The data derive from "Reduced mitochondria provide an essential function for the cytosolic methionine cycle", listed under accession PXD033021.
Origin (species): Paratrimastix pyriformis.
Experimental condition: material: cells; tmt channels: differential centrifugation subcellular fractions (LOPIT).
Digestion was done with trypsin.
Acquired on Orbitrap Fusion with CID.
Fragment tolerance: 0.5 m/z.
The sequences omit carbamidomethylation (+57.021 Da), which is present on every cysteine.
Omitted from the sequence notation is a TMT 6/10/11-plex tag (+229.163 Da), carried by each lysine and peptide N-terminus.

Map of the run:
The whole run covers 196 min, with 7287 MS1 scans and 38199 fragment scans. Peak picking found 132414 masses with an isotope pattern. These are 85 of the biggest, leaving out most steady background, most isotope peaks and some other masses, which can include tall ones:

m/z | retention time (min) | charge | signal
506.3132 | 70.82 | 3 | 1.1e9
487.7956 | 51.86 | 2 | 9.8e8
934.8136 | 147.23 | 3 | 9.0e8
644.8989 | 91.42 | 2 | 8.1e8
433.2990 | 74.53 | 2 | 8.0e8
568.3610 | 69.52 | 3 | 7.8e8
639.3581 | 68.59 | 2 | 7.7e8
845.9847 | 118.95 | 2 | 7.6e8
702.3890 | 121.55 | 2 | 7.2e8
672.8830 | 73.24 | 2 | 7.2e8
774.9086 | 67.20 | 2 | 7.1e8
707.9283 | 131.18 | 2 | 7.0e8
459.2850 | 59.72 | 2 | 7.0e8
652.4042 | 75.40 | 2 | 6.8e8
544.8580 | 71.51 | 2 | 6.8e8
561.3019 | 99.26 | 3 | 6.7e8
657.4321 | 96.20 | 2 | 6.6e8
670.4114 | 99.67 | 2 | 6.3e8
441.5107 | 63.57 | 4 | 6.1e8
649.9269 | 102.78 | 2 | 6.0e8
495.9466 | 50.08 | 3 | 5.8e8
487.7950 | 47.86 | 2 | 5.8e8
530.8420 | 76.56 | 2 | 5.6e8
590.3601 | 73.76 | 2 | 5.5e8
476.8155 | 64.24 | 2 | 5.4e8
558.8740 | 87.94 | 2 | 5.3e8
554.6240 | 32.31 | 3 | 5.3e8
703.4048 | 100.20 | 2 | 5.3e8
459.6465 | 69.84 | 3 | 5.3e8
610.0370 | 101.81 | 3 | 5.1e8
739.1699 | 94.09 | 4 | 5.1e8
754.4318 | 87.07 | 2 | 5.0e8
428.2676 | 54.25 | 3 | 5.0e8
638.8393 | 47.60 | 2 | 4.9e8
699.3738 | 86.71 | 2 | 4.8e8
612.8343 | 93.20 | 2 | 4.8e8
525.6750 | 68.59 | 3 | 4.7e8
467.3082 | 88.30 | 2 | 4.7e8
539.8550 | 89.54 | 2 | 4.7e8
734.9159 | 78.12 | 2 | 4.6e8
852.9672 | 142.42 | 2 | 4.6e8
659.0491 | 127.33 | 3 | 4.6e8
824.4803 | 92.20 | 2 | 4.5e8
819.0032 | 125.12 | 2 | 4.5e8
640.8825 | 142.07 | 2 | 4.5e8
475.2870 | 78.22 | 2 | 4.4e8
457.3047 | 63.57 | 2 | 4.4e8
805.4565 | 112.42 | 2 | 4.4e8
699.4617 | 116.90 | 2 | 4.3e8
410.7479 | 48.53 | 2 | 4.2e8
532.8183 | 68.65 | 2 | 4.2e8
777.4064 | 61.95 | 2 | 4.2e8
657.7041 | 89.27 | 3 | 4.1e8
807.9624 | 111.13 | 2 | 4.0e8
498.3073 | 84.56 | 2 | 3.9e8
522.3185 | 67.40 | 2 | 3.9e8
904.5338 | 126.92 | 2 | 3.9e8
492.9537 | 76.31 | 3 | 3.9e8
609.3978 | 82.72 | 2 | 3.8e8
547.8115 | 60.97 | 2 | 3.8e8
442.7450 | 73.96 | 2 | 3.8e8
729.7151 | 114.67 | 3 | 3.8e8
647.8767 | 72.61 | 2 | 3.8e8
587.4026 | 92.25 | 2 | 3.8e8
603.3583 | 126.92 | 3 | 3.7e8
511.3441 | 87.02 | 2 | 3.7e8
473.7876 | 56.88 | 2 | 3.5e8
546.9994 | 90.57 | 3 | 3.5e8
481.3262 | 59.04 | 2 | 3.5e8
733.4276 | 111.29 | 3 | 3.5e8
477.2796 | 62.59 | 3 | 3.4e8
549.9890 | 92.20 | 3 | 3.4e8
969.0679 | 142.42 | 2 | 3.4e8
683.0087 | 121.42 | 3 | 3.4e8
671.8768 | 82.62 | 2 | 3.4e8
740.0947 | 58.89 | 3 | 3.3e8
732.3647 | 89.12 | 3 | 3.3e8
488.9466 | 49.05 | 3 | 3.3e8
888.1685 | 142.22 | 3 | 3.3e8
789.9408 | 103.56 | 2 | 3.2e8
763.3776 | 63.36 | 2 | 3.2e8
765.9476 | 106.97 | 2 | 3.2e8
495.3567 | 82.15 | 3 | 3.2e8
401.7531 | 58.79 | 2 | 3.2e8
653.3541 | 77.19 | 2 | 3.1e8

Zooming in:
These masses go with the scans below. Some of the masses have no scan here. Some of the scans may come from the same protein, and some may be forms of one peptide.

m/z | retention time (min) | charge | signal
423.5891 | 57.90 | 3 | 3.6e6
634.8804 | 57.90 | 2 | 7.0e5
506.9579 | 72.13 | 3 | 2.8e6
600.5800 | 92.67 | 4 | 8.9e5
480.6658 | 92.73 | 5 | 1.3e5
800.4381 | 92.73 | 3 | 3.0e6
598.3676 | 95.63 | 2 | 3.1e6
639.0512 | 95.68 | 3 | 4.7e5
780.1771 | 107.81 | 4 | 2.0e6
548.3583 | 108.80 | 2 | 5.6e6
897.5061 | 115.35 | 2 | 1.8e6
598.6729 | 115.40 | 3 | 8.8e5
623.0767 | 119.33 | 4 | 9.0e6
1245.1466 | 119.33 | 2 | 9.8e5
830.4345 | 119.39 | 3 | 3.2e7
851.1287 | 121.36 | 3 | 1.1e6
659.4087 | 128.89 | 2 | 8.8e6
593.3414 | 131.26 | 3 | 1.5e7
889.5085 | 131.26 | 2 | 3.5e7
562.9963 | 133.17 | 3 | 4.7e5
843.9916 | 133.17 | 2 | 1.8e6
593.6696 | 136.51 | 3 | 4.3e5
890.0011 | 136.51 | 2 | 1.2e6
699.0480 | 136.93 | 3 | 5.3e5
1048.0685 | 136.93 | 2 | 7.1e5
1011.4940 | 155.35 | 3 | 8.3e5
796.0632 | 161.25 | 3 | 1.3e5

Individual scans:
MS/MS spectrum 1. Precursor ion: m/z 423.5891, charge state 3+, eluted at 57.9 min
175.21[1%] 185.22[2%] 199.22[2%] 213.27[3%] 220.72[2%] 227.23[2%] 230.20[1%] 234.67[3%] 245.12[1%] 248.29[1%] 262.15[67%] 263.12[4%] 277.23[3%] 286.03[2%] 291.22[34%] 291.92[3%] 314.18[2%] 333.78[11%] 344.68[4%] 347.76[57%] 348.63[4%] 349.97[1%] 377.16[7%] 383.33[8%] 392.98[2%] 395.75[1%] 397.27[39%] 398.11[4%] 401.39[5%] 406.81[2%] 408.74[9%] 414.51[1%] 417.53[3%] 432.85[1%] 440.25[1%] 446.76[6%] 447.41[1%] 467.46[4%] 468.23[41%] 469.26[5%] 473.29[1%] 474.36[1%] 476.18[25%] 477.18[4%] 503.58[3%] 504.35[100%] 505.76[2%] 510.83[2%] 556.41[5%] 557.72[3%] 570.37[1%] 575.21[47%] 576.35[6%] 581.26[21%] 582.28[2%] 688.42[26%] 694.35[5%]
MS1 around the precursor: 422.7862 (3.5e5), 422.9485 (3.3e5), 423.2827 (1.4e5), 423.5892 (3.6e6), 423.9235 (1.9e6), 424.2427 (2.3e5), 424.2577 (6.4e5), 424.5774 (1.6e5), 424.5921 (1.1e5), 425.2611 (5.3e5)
Assignments: 262.15 y2, 291.22 b3++, 344.68 y6++, 347.76 b4++, 377.16 y3, 397.27 b5++, 401.39 y7++, 446.76 b6++, 468.23 b2, 469.26 b2 M+1, 476.18 y4, 477.18 y4 M+1, 504.35 b7++, 575.21 y5, 576.35 y5 M+1, 581.26 b3, 582.28 b3 M+1, 688.42 y6, 694.35 b4
Possible peptides: {"THILVVDSR": 0.99}
Protein: Thioredoxin domain-containing protein (PAPYR_5642, A0ABQ8UJS3)

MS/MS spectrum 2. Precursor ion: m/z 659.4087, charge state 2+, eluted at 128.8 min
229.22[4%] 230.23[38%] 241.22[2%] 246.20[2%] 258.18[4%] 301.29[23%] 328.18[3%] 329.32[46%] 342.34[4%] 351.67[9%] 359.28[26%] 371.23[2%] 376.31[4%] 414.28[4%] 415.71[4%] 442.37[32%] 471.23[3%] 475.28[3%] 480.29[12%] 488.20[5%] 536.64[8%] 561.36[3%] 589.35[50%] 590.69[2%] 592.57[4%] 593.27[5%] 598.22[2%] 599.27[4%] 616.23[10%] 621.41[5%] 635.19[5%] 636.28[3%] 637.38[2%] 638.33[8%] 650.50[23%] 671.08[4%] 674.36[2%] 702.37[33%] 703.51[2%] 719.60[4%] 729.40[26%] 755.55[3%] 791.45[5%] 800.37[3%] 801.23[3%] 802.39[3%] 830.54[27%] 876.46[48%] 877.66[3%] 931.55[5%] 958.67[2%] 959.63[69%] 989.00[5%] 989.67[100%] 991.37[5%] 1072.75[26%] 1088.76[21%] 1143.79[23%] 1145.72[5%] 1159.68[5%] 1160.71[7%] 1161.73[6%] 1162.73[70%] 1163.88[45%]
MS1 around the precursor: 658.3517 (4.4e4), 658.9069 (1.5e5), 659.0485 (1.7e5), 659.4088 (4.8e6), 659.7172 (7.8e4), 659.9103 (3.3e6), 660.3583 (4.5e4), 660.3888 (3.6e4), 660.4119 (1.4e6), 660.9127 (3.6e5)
Assignments: 229.22 y2-NH3, 246.20 y2, 301.29 a1, 329.32 b1, 342.34 y3-NH3, 359.28 y3, 414.28 a2, 442.37 b2, 471.23 y4-NH3, 488.20 y4, 561.36 a3, 589.35 b3, 599.27 y5-NH3, 616.23 y5, 650.50 precursor-H2O++, 702.37 b4, 703.51 b4 M+1, 729.40 y6, 830.54 b5, 876.46 y7, 959.63 b6, 989.67 y8, 1072.75 b7, 1143.79 b8
Possible peptides: {"VLFLQELAR": 0.99}
Protein: Beta-alanine synthase (PAPYR_7641, A0ABQ8UCJ0)

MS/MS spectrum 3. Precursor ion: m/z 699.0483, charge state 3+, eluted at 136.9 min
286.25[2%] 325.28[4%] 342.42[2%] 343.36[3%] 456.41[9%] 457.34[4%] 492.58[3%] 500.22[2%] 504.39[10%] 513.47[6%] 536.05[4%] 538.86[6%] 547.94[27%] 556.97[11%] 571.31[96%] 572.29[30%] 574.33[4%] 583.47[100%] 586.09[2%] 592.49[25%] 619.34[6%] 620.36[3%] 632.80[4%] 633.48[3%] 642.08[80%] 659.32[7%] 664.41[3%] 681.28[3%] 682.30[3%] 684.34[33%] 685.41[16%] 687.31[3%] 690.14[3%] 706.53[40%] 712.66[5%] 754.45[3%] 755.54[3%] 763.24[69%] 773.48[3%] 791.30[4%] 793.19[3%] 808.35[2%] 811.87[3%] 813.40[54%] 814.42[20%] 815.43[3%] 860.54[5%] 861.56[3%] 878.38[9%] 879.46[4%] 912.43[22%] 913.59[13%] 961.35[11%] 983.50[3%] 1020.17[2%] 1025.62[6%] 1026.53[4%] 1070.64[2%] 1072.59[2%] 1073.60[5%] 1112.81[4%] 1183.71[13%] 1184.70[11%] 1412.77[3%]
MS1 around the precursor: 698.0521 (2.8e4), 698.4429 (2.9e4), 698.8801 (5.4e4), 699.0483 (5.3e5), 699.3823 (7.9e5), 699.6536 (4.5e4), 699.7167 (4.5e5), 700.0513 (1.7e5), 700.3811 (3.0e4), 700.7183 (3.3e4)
Assignments: 286.25 y5++, 456.41 b2, 547.94 b8-H2O++, 556.97 b8++, 571.31 y5, 572.29 y5 M+1, 583.47 b9-H2O++, 592.49 b9++, 619.34 b3, 620.36 b3 M+1, 632.80 b10-H2O++, 642.08 b10++, 684.34 y6, 685.41 y6 M+1, 706.53 b11++, 763.24 b12++, 773.48 b5-H2O, 791.30 b5, 813.40 y7, 814.42 y7 M+1, 878.38 b6, 879.46 b6 M+1, 912.43 y8, 913.59 y8 M+1, 961.35 b16++, 983.50 y9, 1025.62 b7, 1026.53 b7 M+1, 1070.64 y10, 1183.71 b9, 1184.70 b9 M+1
Possible peptides: {"ILYGDSFSAVEIPEAVR": 0.99}
Protein: Beta-alanine synthase (PAPYR_7641, A0ABQ8UCJ0)

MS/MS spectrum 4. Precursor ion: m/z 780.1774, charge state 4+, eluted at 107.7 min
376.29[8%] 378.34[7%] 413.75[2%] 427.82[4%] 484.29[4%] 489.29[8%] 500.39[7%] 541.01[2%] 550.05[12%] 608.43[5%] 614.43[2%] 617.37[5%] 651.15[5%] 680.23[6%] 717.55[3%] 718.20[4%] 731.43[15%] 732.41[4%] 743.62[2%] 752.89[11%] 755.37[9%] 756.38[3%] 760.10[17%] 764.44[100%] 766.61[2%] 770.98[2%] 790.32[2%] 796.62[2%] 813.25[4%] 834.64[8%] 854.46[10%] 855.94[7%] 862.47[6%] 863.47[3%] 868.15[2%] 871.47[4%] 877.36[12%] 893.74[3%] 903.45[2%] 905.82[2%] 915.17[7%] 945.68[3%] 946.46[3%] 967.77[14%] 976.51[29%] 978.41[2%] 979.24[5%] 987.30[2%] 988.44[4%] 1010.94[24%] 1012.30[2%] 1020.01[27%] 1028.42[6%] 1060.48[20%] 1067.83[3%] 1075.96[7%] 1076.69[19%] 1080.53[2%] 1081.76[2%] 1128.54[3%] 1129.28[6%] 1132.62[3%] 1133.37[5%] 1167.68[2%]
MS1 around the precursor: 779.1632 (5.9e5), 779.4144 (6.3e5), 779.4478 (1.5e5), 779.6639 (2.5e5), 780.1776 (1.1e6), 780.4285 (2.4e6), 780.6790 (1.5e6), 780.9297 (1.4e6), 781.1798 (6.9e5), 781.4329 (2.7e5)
Assignments: 376.29 y1, 489.29 y2, 500.39 y6++, 550.05 y7++, 608.43 b3, 614.43 y8++, 617.37 y3, 731.43 y4, 732.41 y4 M+1, 752.89 b17+++, 755.37 b4, 756.38 b4 M+1, 834.64 b19+++, 854.46 b5, 862.47 y5, 863.47 y5 M+1, 877.36 b20+++, 976.51 y14++, 1020.01 y15++, 1060.48 b16++, 1128.54 b17++, 1132.62 y17++, 1167.68 b8
Possible peptides: {"TYNM[Oxidation]VIISPILERDEVHMNQIK": 0.99}
Protein: Beta-alanine synthase (PAPYR_7641, A0ABQ8UCJ0)

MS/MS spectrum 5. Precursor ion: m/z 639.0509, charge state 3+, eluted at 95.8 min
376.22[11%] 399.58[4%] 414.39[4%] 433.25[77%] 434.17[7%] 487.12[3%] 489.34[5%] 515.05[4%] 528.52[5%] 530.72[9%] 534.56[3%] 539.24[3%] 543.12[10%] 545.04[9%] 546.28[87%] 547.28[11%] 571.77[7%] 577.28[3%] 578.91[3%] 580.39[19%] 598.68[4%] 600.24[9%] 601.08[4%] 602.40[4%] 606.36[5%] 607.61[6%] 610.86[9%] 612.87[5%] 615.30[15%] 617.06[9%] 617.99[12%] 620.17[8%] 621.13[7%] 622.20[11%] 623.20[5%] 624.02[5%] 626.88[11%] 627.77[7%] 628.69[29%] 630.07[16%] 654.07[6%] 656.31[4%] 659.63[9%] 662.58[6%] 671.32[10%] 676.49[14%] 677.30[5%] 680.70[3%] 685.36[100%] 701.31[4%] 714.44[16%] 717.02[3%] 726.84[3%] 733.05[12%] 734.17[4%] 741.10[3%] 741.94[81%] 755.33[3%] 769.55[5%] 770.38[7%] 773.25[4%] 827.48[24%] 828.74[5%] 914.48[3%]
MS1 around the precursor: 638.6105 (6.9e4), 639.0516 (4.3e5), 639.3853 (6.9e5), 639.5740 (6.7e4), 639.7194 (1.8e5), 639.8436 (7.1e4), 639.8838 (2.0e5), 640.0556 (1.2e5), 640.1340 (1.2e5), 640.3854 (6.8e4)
Assignments: 376.22 y1, 433.25 y2, 434.17 y2 M+1, 545.04 y9++, 546.28 y3, 547.28 y3 M+1, 600.24 b10++, 615.30 b4, 628.69 b11++, 676.49 b12-H2O++, 685.36 b12++, 714.44 b5, 733.05 b13-H2O++, 741.94 b13++, 827.48 b6, 914.48 b7
Possible peptides: {"NTAVVISNNGGIIGK": 0.99}
Protein: Beta-alanine synthase (PAPYR_7641, A0ABQ8UCJ0)

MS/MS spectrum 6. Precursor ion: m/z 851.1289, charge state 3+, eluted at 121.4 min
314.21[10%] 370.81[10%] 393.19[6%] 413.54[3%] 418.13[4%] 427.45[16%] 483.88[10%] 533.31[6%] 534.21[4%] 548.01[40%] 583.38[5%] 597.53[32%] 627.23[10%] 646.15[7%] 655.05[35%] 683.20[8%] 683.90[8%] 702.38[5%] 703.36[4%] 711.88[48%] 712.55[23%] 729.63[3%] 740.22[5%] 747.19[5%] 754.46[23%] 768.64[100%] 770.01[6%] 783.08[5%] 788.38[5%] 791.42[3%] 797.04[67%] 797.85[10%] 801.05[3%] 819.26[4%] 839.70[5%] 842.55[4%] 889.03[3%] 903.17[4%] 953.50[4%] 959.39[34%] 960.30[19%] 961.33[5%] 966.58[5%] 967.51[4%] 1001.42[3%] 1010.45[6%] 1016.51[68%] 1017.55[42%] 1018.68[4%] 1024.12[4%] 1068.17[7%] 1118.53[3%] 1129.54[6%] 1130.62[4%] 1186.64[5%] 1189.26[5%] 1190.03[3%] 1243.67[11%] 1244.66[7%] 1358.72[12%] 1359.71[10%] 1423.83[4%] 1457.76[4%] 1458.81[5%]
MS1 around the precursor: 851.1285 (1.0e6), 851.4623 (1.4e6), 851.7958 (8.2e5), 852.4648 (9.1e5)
Assignments: 314.21 b3++, 370.81 b4++, 393.19 b1, 418.13 y4, 427.45 b5++, 483.88 b6++, 533.31 y5, 548.01 b7++, 597.53 b8++, 627.23 b3, 655.05 b9++, 683.20 b10++, 711.88 b11++, 740.22 b4, 768.64 b12++, 797.04 b13++, 903.17 b15++, 953.50 b16++, 959.39 y9, 960.30 y9 M+1, 966.58 b6, 1016.51 y10, 1017.55 y10 M+1, 1129.54 y11, 1130.62 y11 M+1, 1186.64 y12, 1189.26 b21++, 1243.67 y13, 1244.66 y13 M+1, 1358.72 y14, 1359.71 y14 M+1, 1457.76 y15
Possible peptides: {"YPHLLIQVDGGLGPDTIDTAAR": 0.99}
Protein: Ribulose-phosphate 3-epimerase (PAPYR_4187, A0ABQ8UKQ2)

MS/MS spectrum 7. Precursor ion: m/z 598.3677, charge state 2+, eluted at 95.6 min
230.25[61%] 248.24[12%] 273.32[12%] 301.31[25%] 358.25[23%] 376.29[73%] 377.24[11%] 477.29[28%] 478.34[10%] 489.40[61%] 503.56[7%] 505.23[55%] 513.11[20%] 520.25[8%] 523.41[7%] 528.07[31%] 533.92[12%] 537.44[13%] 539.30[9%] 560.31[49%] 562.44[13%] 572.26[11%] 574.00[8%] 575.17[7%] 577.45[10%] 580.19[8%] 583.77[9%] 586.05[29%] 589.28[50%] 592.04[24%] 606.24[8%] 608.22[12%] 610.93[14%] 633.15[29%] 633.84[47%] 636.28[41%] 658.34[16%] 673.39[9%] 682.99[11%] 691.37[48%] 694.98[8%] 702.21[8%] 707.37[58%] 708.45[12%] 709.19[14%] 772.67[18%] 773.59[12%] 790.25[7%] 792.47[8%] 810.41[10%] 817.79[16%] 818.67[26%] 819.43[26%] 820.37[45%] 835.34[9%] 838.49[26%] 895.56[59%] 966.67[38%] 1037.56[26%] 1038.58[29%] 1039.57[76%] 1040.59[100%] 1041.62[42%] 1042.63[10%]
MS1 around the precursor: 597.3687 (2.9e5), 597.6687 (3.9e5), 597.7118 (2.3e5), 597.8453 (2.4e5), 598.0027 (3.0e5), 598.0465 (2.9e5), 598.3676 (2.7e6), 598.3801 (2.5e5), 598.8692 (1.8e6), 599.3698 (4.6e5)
Assignments: 273.32 a1, 301.31 b1, 358.25 b2 or y1-H2O, 376.29 y1, 377.24 y1 M+1, 477.29 a3, 489.40 y2, 505.23 b3, 560.31 y3, 589.28 precursor-H2O++, 636.28 b4, 691.37 y4, 707.37 b5, 708.45 b5 M+1, 792.47 a6, 820.37 b6, 838.49 y5, 895.56 y6
Possible peptides: {"AGFMALK": 0.99}
Protein: Glyoxylate reductase (PAPYR_9595, A0ABQ8UBM3)

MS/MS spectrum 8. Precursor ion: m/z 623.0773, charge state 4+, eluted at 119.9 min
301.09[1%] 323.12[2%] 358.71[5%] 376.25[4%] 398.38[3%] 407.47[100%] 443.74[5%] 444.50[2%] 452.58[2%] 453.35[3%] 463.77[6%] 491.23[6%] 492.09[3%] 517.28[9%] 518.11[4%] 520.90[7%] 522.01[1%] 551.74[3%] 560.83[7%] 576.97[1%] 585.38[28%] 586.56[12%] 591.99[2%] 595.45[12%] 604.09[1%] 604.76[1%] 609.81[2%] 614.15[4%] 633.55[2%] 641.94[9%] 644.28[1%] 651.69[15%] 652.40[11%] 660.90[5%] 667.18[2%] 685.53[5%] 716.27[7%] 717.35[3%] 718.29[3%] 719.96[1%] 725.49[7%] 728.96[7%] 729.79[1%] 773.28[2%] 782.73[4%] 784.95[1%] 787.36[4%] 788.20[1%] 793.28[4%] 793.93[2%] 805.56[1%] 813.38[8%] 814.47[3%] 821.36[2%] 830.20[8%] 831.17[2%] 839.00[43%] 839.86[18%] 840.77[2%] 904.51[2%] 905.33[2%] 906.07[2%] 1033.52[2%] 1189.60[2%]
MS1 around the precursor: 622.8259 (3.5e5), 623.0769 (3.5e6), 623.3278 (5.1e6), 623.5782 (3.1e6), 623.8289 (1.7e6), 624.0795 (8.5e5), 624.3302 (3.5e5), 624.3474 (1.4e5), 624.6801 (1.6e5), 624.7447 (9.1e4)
Assignments: 358.71 y4++, 376.25 y1, 407.47 y5++, 463.77 y6++, 491.23 y2, 492.09 y2 M+1, 517.28 b7++, 520.90 y7++, 585.38 y8++, 595.45 b9-H2O++, 641.94 y9++, 651.69 b10-H2O++, 660.90 b10++, 685.53 y10++, 725.49 b11++, 728.96 y11++, 787.36 b5-H2O, 788.20 b5-H2O M+1, 793.28 y12++, 813.38 y5, 814.47 y5 M+1, 839.00 b13++, 904.51 b6
Possible peptides: {"VEMESVESSLENLPPQDK": 0.99}
Protein: Beta-alanine synthase (PAPYR_7641, A0ABQ8UCJ0)

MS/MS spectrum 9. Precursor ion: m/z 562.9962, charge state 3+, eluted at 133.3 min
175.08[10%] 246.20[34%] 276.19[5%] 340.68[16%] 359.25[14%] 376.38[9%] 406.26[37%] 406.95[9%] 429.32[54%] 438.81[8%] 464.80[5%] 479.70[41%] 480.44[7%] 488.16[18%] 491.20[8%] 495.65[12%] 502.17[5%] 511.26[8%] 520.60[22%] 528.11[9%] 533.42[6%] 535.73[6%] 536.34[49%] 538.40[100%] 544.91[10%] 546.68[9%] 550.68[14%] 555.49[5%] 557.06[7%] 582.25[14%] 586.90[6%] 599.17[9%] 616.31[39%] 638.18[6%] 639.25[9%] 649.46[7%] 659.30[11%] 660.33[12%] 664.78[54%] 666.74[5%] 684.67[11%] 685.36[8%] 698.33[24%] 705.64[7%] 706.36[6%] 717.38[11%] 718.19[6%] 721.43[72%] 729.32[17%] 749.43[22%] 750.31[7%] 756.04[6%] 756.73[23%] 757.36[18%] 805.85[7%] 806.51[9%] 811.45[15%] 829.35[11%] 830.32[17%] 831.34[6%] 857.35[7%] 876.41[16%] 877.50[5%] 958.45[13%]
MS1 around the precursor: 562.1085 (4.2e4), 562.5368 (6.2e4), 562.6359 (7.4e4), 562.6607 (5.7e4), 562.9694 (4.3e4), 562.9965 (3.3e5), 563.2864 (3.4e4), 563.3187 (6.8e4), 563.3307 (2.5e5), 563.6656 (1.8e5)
Against scan 2, the neutral mass is about 369.16 Da heavier. The peaks in common include that scan's y2, y3, y4, y5, y6 and y7. Shifted by that mass: scan 2's b1 to 698.33 (b5 here), b2 to 811.45 (b6 here), b3 to 958.45 (b7 here).
Assignments: 175.08 y1, 246.20 y2, 359.25 y3, 406.26 b6++, 438.81 y7++, 479.70 b7++, 488.16 y4, 495.65 y8++, 536.34 b8++, 544.91 y9++, 557.06 precursor-H2O+++, 582.25 b4-NH3, 599.17 b4, 616.31 y5, 664.78 b10++, 698.33 b5, 721.43 b11++, 729.32 y6, 756.73 b12++, 811.45 b6, 876.41 y7, 877.50 y7 M+1, 958.45 b7
Possible peptides: {"NGPTVLFLQELAR": 0.99}
Protein: Beta-alanine synthase (PAPYR_7641, A0ABQ8UCJ0)

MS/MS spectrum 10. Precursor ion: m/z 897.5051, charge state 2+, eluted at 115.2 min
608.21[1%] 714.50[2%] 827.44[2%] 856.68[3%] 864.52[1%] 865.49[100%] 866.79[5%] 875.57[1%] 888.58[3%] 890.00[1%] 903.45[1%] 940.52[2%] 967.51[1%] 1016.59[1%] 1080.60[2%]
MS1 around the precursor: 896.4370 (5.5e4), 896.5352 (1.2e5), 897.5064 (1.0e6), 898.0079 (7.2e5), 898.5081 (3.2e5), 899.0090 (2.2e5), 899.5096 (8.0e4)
Assignments: 714.50 y6, 888.58 precursor-H2O++, 967.51 b6, 1080.60 b7
Possible peptides: {"TYNM[Oxidation]VIISPILER": 0.90}
Protein: Beta-alanine synthase (PAPYR_7641, A0ABQ8UCJ0)

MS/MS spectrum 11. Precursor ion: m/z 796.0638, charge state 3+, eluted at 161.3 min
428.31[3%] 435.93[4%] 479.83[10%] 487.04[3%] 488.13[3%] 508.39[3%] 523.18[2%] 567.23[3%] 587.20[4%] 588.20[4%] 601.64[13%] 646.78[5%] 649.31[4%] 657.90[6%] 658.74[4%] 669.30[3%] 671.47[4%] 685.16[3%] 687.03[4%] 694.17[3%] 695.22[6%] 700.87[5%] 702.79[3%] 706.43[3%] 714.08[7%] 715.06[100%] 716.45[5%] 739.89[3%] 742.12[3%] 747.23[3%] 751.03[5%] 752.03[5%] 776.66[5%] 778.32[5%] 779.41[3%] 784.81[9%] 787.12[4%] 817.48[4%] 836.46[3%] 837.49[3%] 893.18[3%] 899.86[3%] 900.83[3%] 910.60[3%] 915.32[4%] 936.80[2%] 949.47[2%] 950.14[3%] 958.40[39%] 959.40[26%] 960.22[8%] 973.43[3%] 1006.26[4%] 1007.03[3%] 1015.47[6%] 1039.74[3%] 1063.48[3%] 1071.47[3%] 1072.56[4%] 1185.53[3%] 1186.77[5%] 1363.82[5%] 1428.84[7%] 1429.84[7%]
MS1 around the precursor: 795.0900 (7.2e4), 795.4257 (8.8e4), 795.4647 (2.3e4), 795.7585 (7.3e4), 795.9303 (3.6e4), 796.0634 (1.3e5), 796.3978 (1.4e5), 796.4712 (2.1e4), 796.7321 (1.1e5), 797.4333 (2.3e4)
Assignments: 428.31 b2, 479.83 y7++ or b6++, 567.23 y4, 588.20 b3, 601.64 b8++, 715.06 b10++ or y11++, 899.86 y14++, 958.40 y7, 959.40 y7 M+1, 1015.47 b7, 1071.47 y8, 1185.53 y9
Possible peptides: {"VVCLQEGWNIPFFMCTR": 0.99}
Protein: Beta-alanine synthase (PAPYR_7641, A0ABQ8UCJ0)

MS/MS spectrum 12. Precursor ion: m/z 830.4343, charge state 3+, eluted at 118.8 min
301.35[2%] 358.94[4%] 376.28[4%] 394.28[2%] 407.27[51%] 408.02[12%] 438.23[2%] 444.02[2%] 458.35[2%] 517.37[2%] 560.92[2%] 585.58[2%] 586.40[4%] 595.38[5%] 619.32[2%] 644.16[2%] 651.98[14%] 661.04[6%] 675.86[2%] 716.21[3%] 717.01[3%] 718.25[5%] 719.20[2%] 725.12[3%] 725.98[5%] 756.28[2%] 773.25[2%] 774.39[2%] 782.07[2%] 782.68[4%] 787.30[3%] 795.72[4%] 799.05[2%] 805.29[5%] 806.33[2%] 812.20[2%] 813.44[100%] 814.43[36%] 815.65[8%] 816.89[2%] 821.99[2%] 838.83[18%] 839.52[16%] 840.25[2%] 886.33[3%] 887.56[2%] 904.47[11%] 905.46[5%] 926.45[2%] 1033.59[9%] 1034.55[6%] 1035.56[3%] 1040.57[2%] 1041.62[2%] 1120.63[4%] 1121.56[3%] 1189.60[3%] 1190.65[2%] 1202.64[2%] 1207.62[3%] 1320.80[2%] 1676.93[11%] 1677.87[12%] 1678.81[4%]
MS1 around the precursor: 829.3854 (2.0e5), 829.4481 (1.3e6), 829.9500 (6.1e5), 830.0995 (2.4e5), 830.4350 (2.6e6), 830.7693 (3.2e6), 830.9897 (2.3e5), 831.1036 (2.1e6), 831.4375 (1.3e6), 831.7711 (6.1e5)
Same neutral mass as scan 8, in a different charge state. The peaks in common include that scan's b6, b10++, b13++, y1, y4++, y5 and y5++.
Assignments: 358.94 y4++, 376.28 y1, 407.27 y5++, 458.35 b2, 595.38 b9-H2O++, 619.32 y3, 651.98 b10-H2O++, 661.04 b10++, 718.25 b4, 719.20 b4 M+1, 782.68 b12++, 787.30 b5-H2O, 805.29 b5, 806.33 b5 M+1, 813.44 y5, 814.43 y5 M+1, 838.83 b13++, 904.47 b6, 905.46 b6 M+1, 1033.59 b7, 1034.55 b7 M+1, 1040.57 y7, 1041.62 y7 M+1, 1120.63 b8, 1121.56 b8 M+1, 1189.60 b9-H2O, 1190.65 b9-H2O M+1, 1207.62 b9, 1320.80 b10, 1676.93 b13, 1677.87 b13 M+1
Possible peptides: {"VEMESVESSLENLPPQDK": 0.99}
Protein: Beta-alanine synthase (PAPYR_7641, A0ABQ8UCJ0)

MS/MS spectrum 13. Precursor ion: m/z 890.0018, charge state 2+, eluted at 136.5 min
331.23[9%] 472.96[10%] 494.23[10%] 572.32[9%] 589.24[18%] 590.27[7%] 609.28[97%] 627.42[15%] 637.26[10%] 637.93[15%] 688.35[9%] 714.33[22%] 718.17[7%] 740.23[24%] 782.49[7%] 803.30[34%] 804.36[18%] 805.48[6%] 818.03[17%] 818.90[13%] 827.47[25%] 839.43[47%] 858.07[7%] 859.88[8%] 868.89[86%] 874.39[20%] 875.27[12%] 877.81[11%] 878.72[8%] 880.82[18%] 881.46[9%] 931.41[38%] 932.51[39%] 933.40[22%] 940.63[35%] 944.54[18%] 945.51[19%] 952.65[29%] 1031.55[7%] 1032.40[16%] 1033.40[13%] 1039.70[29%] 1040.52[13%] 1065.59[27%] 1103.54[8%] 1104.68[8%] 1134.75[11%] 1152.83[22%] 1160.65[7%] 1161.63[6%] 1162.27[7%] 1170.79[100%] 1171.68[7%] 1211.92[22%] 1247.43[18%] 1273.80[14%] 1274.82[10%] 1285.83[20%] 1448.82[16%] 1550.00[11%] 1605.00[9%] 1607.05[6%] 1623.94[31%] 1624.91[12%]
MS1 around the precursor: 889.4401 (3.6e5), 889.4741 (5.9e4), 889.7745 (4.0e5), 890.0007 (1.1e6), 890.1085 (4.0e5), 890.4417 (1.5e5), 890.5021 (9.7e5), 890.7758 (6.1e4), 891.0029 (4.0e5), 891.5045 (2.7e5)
Relative to scan 10, the neutral mass is about 15.01 Da lighter. Shared peaks include that scan's y6. Moved by the same mass: that scan's b6 to 952.65, b7 to 1065.59.
Assignments: 331.23 b1, 494.23 b2, 609.28 b3, 627.42 y5, 714.33 y6, 740.23 b4, 827.47 y7, 839.43 b5, 880.82 precursor-H2O++, 940.63 y8, 952.65 b6, 1039.70 y9, 1040.52 y9 M+1, 1065.59 b7, 1134.75 b8-H2O, 1152.83 b8 or y10-H2O, 1170.79 y10, 1171.68 y10 M+1, 1285.83 y11, 1448.82 y12, 1605.00 b12
Possible peptides: {"TYN[Deamidated]MVIISPILER": 0.99}
Protein: Beta-alanine synthase (PAPYR_7641, A0ABQ8UCJ0)

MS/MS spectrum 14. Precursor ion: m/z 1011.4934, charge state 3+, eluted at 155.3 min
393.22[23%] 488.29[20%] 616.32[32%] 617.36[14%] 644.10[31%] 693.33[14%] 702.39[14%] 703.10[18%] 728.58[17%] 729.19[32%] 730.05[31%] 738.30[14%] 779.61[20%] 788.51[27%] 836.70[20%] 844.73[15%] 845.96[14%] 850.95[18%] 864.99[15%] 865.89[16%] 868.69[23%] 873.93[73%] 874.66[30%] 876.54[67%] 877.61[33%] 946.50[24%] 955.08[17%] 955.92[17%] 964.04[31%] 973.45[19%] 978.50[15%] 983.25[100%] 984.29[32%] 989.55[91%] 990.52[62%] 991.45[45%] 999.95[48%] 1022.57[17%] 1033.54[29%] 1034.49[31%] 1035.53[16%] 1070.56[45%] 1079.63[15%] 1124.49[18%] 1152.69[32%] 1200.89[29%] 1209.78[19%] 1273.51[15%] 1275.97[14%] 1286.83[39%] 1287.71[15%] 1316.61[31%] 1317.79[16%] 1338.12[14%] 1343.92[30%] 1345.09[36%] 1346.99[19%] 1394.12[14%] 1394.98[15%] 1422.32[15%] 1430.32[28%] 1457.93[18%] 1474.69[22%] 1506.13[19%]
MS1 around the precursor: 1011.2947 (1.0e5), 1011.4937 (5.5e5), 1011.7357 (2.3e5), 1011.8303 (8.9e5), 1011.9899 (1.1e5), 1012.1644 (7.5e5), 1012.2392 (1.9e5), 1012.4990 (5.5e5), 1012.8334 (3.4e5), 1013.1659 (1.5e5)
Assignments: none made
Possible peptides: none found

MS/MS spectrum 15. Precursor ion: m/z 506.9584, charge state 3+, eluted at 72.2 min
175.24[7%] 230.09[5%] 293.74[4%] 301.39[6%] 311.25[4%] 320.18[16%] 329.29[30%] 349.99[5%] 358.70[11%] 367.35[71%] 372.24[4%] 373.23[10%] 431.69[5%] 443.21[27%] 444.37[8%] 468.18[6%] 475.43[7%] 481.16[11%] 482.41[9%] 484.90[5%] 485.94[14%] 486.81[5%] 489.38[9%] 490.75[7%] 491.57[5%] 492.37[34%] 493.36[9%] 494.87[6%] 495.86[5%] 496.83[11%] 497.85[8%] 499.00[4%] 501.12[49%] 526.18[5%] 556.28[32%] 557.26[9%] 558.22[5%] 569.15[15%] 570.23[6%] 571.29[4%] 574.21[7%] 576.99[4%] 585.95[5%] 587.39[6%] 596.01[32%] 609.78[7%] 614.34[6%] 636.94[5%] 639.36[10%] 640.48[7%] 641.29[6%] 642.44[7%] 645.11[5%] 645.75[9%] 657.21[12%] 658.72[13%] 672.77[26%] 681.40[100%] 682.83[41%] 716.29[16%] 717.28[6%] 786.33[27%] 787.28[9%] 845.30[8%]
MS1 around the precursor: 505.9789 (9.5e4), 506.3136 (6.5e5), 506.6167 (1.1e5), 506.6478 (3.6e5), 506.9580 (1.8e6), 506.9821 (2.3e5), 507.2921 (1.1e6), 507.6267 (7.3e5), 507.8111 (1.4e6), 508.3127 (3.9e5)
Assignments: 175.24 y1, 329.29 y3 or b5++, 367.35 y6++, 372.24 b2, 431.69 y7++, 443.21 b3, 444.37 b3 M+1, 468.18 y4-NH3, 501.12 precursor-H2O+++, 556.28 b4, 557.26 b4 M+1, 569.15 y5-NH3, 570.23 y5-NH3 M+1, 574.21 y10++, 596.01 b9++, 609.78 y11++, 639.36 b5-H2O, 657.21 b5, 672.77 b11++, 716.29 y6-NH3, 717.28 y6-NH3 M+1, 786.33 b6, 787.28 b6 M+1
Possible peptides: {"AAALTEFTRPGR": 0.99}
Protein: Thioredoxin domain-containing protein (PAPYR_5642, A0ABQ8UJS3)

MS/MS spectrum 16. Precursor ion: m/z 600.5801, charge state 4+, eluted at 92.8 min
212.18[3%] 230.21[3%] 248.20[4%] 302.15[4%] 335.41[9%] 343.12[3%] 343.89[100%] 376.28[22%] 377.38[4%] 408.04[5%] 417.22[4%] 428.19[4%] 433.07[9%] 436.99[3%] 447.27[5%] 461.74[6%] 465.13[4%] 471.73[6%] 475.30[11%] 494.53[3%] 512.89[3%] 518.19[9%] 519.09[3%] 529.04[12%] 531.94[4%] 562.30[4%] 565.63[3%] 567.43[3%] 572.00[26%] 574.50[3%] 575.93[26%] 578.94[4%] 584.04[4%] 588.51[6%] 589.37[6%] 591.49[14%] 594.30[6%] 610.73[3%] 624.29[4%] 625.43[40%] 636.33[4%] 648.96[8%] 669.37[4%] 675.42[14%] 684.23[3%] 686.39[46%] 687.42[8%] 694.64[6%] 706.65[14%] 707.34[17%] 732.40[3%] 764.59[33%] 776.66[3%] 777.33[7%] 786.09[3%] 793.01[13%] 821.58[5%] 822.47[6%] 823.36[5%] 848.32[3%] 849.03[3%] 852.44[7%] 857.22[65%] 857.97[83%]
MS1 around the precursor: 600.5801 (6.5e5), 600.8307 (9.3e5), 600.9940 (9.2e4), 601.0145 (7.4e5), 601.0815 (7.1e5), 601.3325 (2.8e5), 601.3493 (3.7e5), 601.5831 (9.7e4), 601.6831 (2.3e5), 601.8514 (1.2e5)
Assignments: 343.89 y4++, 376.28 y1, 377.38 y1 M+1, 475.30 y2, 518.19 b9++, 575.93 b10++ or y8++, 589.37 y3, 625.43 y9++ or b11++, 686.39 y4, 687.42 y4 M+1, 707.34 b12++, 764.59 b13++, 793.01 b14++, 857.22 b15++
Possible peptides: {"THAIAGAALDVYDGEPNVK": 0.99}
Protein: Glyoxylate reductase (PAPYR_9595, A0ABQ8UBM3)

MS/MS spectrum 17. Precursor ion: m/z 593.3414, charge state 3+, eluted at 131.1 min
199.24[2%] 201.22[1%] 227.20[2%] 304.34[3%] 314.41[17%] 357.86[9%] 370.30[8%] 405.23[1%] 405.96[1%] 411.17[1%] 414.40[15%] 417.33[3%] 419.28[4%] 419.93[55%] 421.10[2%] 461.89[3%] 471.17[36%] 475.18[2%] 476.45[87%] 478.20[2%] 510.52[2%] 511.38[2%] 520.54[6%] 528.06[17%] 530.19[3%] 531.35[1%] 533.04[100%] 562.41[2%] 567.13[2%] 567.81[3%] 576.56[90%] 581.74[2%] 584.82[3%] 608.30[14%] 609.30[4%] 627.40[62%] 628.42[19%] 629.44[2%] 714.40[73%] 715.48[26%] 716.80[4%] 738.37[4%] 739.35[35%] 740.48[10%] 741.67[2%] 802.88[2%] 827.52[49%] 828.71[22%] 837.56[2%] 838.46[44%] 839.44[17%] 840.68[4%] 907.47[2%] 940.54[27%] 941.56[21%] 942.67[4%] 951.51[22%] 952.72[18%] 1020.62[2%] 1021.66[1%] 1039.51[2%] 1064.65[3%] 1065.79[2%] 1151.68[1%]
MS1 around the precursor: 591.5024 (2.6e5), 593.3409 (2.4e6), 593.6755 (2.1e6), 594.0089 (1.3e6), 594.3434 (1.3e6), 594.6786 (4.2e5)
Compared with scan 13, this peptide measures about 0.99 Da lighter. Recurring here: that scan's y5, y6, y7 and y8.
Assignments: 314.41 y5++, 357.86 y6++, 414.40 y7++, 417.33 y3, 419.93 b5++, 461.89 y8-H2O++, 471.17 y8++, 476.45 b6++, 520.54 y9++, 530.19 y4, 531.35 y4 M+1, 533.04 b7++, 576.56 b8++, 608.30 b3, 627.40 y5, 628.42 y5 M+1, 714.40 y6, 715.48 y6 M+1, 738.37 b11++, 739.35 b4, 740.48 b4 M+1, 827.52 y7, 828.71 y7 M+1, 838.46 b5, 839.44 b5 M+1, 940.54 y8, 941.56 y8 M+1, 951.51 b6, 1064.65 b7, 1065.79 b7 M+1, 1151.68 b8
Possible peptides: {"TYNMVIISPILER": 0.99}
Protein: Beta-alanine synthase (PAPYR_7641, A0ABQ8UCJ0)

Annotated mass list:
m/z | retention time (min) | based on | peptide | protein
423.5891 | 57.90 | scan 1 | THILVVDSR | Thioredoxin domain-containing protein (A0ABQ8UJS3)
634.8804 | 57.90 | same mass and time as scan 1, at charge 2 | THILVVDSR | Thioredoxin domain-containing protein (A0ABQ8UJS3)
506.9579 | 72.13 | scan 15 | AAALTEFTRPGR | Thioredoxin domain-containing protein (A0ABQ8UJS3)
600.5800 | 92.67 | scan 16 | THAIAGAALDVYDGEPNVK | Glyoxylate reductase (A0ABQ8UBM3)
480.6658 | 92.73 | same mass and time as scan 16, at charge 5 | THAIAGAALDVYDGEPNVK | Glyoxylate reductase (A0ABQ8UBM3)
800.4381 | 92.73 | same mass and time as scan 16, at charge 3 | THAIAGAALDVYDGEPNVK | Glyoxylate reductase (A0ABQ8UBM3)
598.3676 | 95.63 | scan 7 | AGFMALK | Glyoxylate reductase (A0ABQ8UBM3)
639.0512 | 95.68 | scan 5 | NTAVVISNNGGIIGK | Beta-alanine synthase (A0ABQ8UCJ0)
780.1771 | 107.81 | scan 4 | TYNM[Oxidation]VIISPILERDEVHMNQIK | Beta-alanine synthase (A0ABQ8UCJ0)
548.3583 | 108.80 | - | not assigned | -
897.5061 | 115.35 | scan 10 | TYNM[Oxidation]VIISPILER | Beta-alanine synthase (A0ABQ8UCJ0)
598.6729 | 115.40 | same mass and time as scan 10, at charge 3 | TYNM[Oxidation]VIISPILER | Beta-alanine synthase (A0ABQ8UCJ0)
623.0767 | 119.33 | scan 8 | VEMESVESSLENLPPQDK | Beta-alanine synthase (A0ABQ8UCJ0)
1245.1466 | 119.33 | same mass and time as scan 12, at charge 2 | VEMESVESSLENLPPQDK | Beta-alanine synthase (A0ABQ8UCJ0)
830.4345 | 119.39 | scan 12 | VEMESVESSLENLPPQDK | Beta-alanine synthase (A0ABQ8UCJ0)
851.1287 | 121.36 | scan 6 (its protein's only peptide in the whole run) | YPHLLIQVDGGLGPDTIDTAAR | Ribulose-phosphate 3-epimerase (A0ABQ8UKQ2) (rests on one peptide)
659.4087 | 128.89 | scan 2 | VLFLQELAR | Beta-alanine synthase (A0ABQ8UCJ0)
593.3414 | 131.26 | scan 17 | TYNMVIISPILER | Beta-alanine synthase (A0ABQ8UCJ0)
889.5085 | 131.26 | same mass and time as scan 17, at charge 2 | TYNMVIISPILER | Beta-alanine synthase (A0ABQ8UCJ0)
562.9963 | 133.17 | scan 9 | NGPTVLFLQELAR | Beta-alanine synthase (A0ABQ8UCJ0)
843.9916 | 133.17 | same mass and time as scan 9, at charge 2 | NGPTVLFLQELAR | Beta-alanine synthase (A0ABQ8UCJ0)
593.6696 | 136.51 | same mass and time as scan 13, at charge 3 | TYN[Deamidated]MVIISPILER | Beta-alanine synthase (A0ABQ8UCJ0)
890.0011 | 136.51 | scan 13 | TYN[Deamidated]MVIISPILER | Beta-alanine synthase (A0ABQ8UCJ0)
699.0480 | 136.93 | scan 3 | ILYGDSFSAVEIPEAVR | Beta-alanine synthase (A0ABQ8UCJ0)
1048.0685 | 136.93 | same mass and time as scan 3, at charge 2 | ILYGDSFSAVEIPEAVR | Beta-alanine synthase (A0ABQ8UCJ0)
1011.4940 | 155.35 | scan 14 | not assigned | -
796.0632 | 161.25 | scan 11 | VVCLQEGWNIPFFMCTR | Beta-alanine synthase (A0ABQ8UCJ0)

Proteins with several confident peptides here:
- Scans 1 and 15: 2 peptides of Thioredoxin domain-containing protein (PAPYR_5642, A0ABQ8UJS3). These scans cover residues 98-109 and 180-188 of its 228 residues.
- Scans 2, 3, 4, 5, 8, 9, 10, 11, 12, 13 and 17: 8 peptides of Beta-alanine synthase (PAPYR_7641, A0ABQ8UCJ0). These scans cover residues 7-24, 30-46, 117-133 and 147-196 of its 410 residues.
- Scans 7 and 16: 2 peptides of Glyoxylate reductase (PAPYR_9595, A0ABQ8UBM3). These scans cover residues 238-263 of its 304 residues.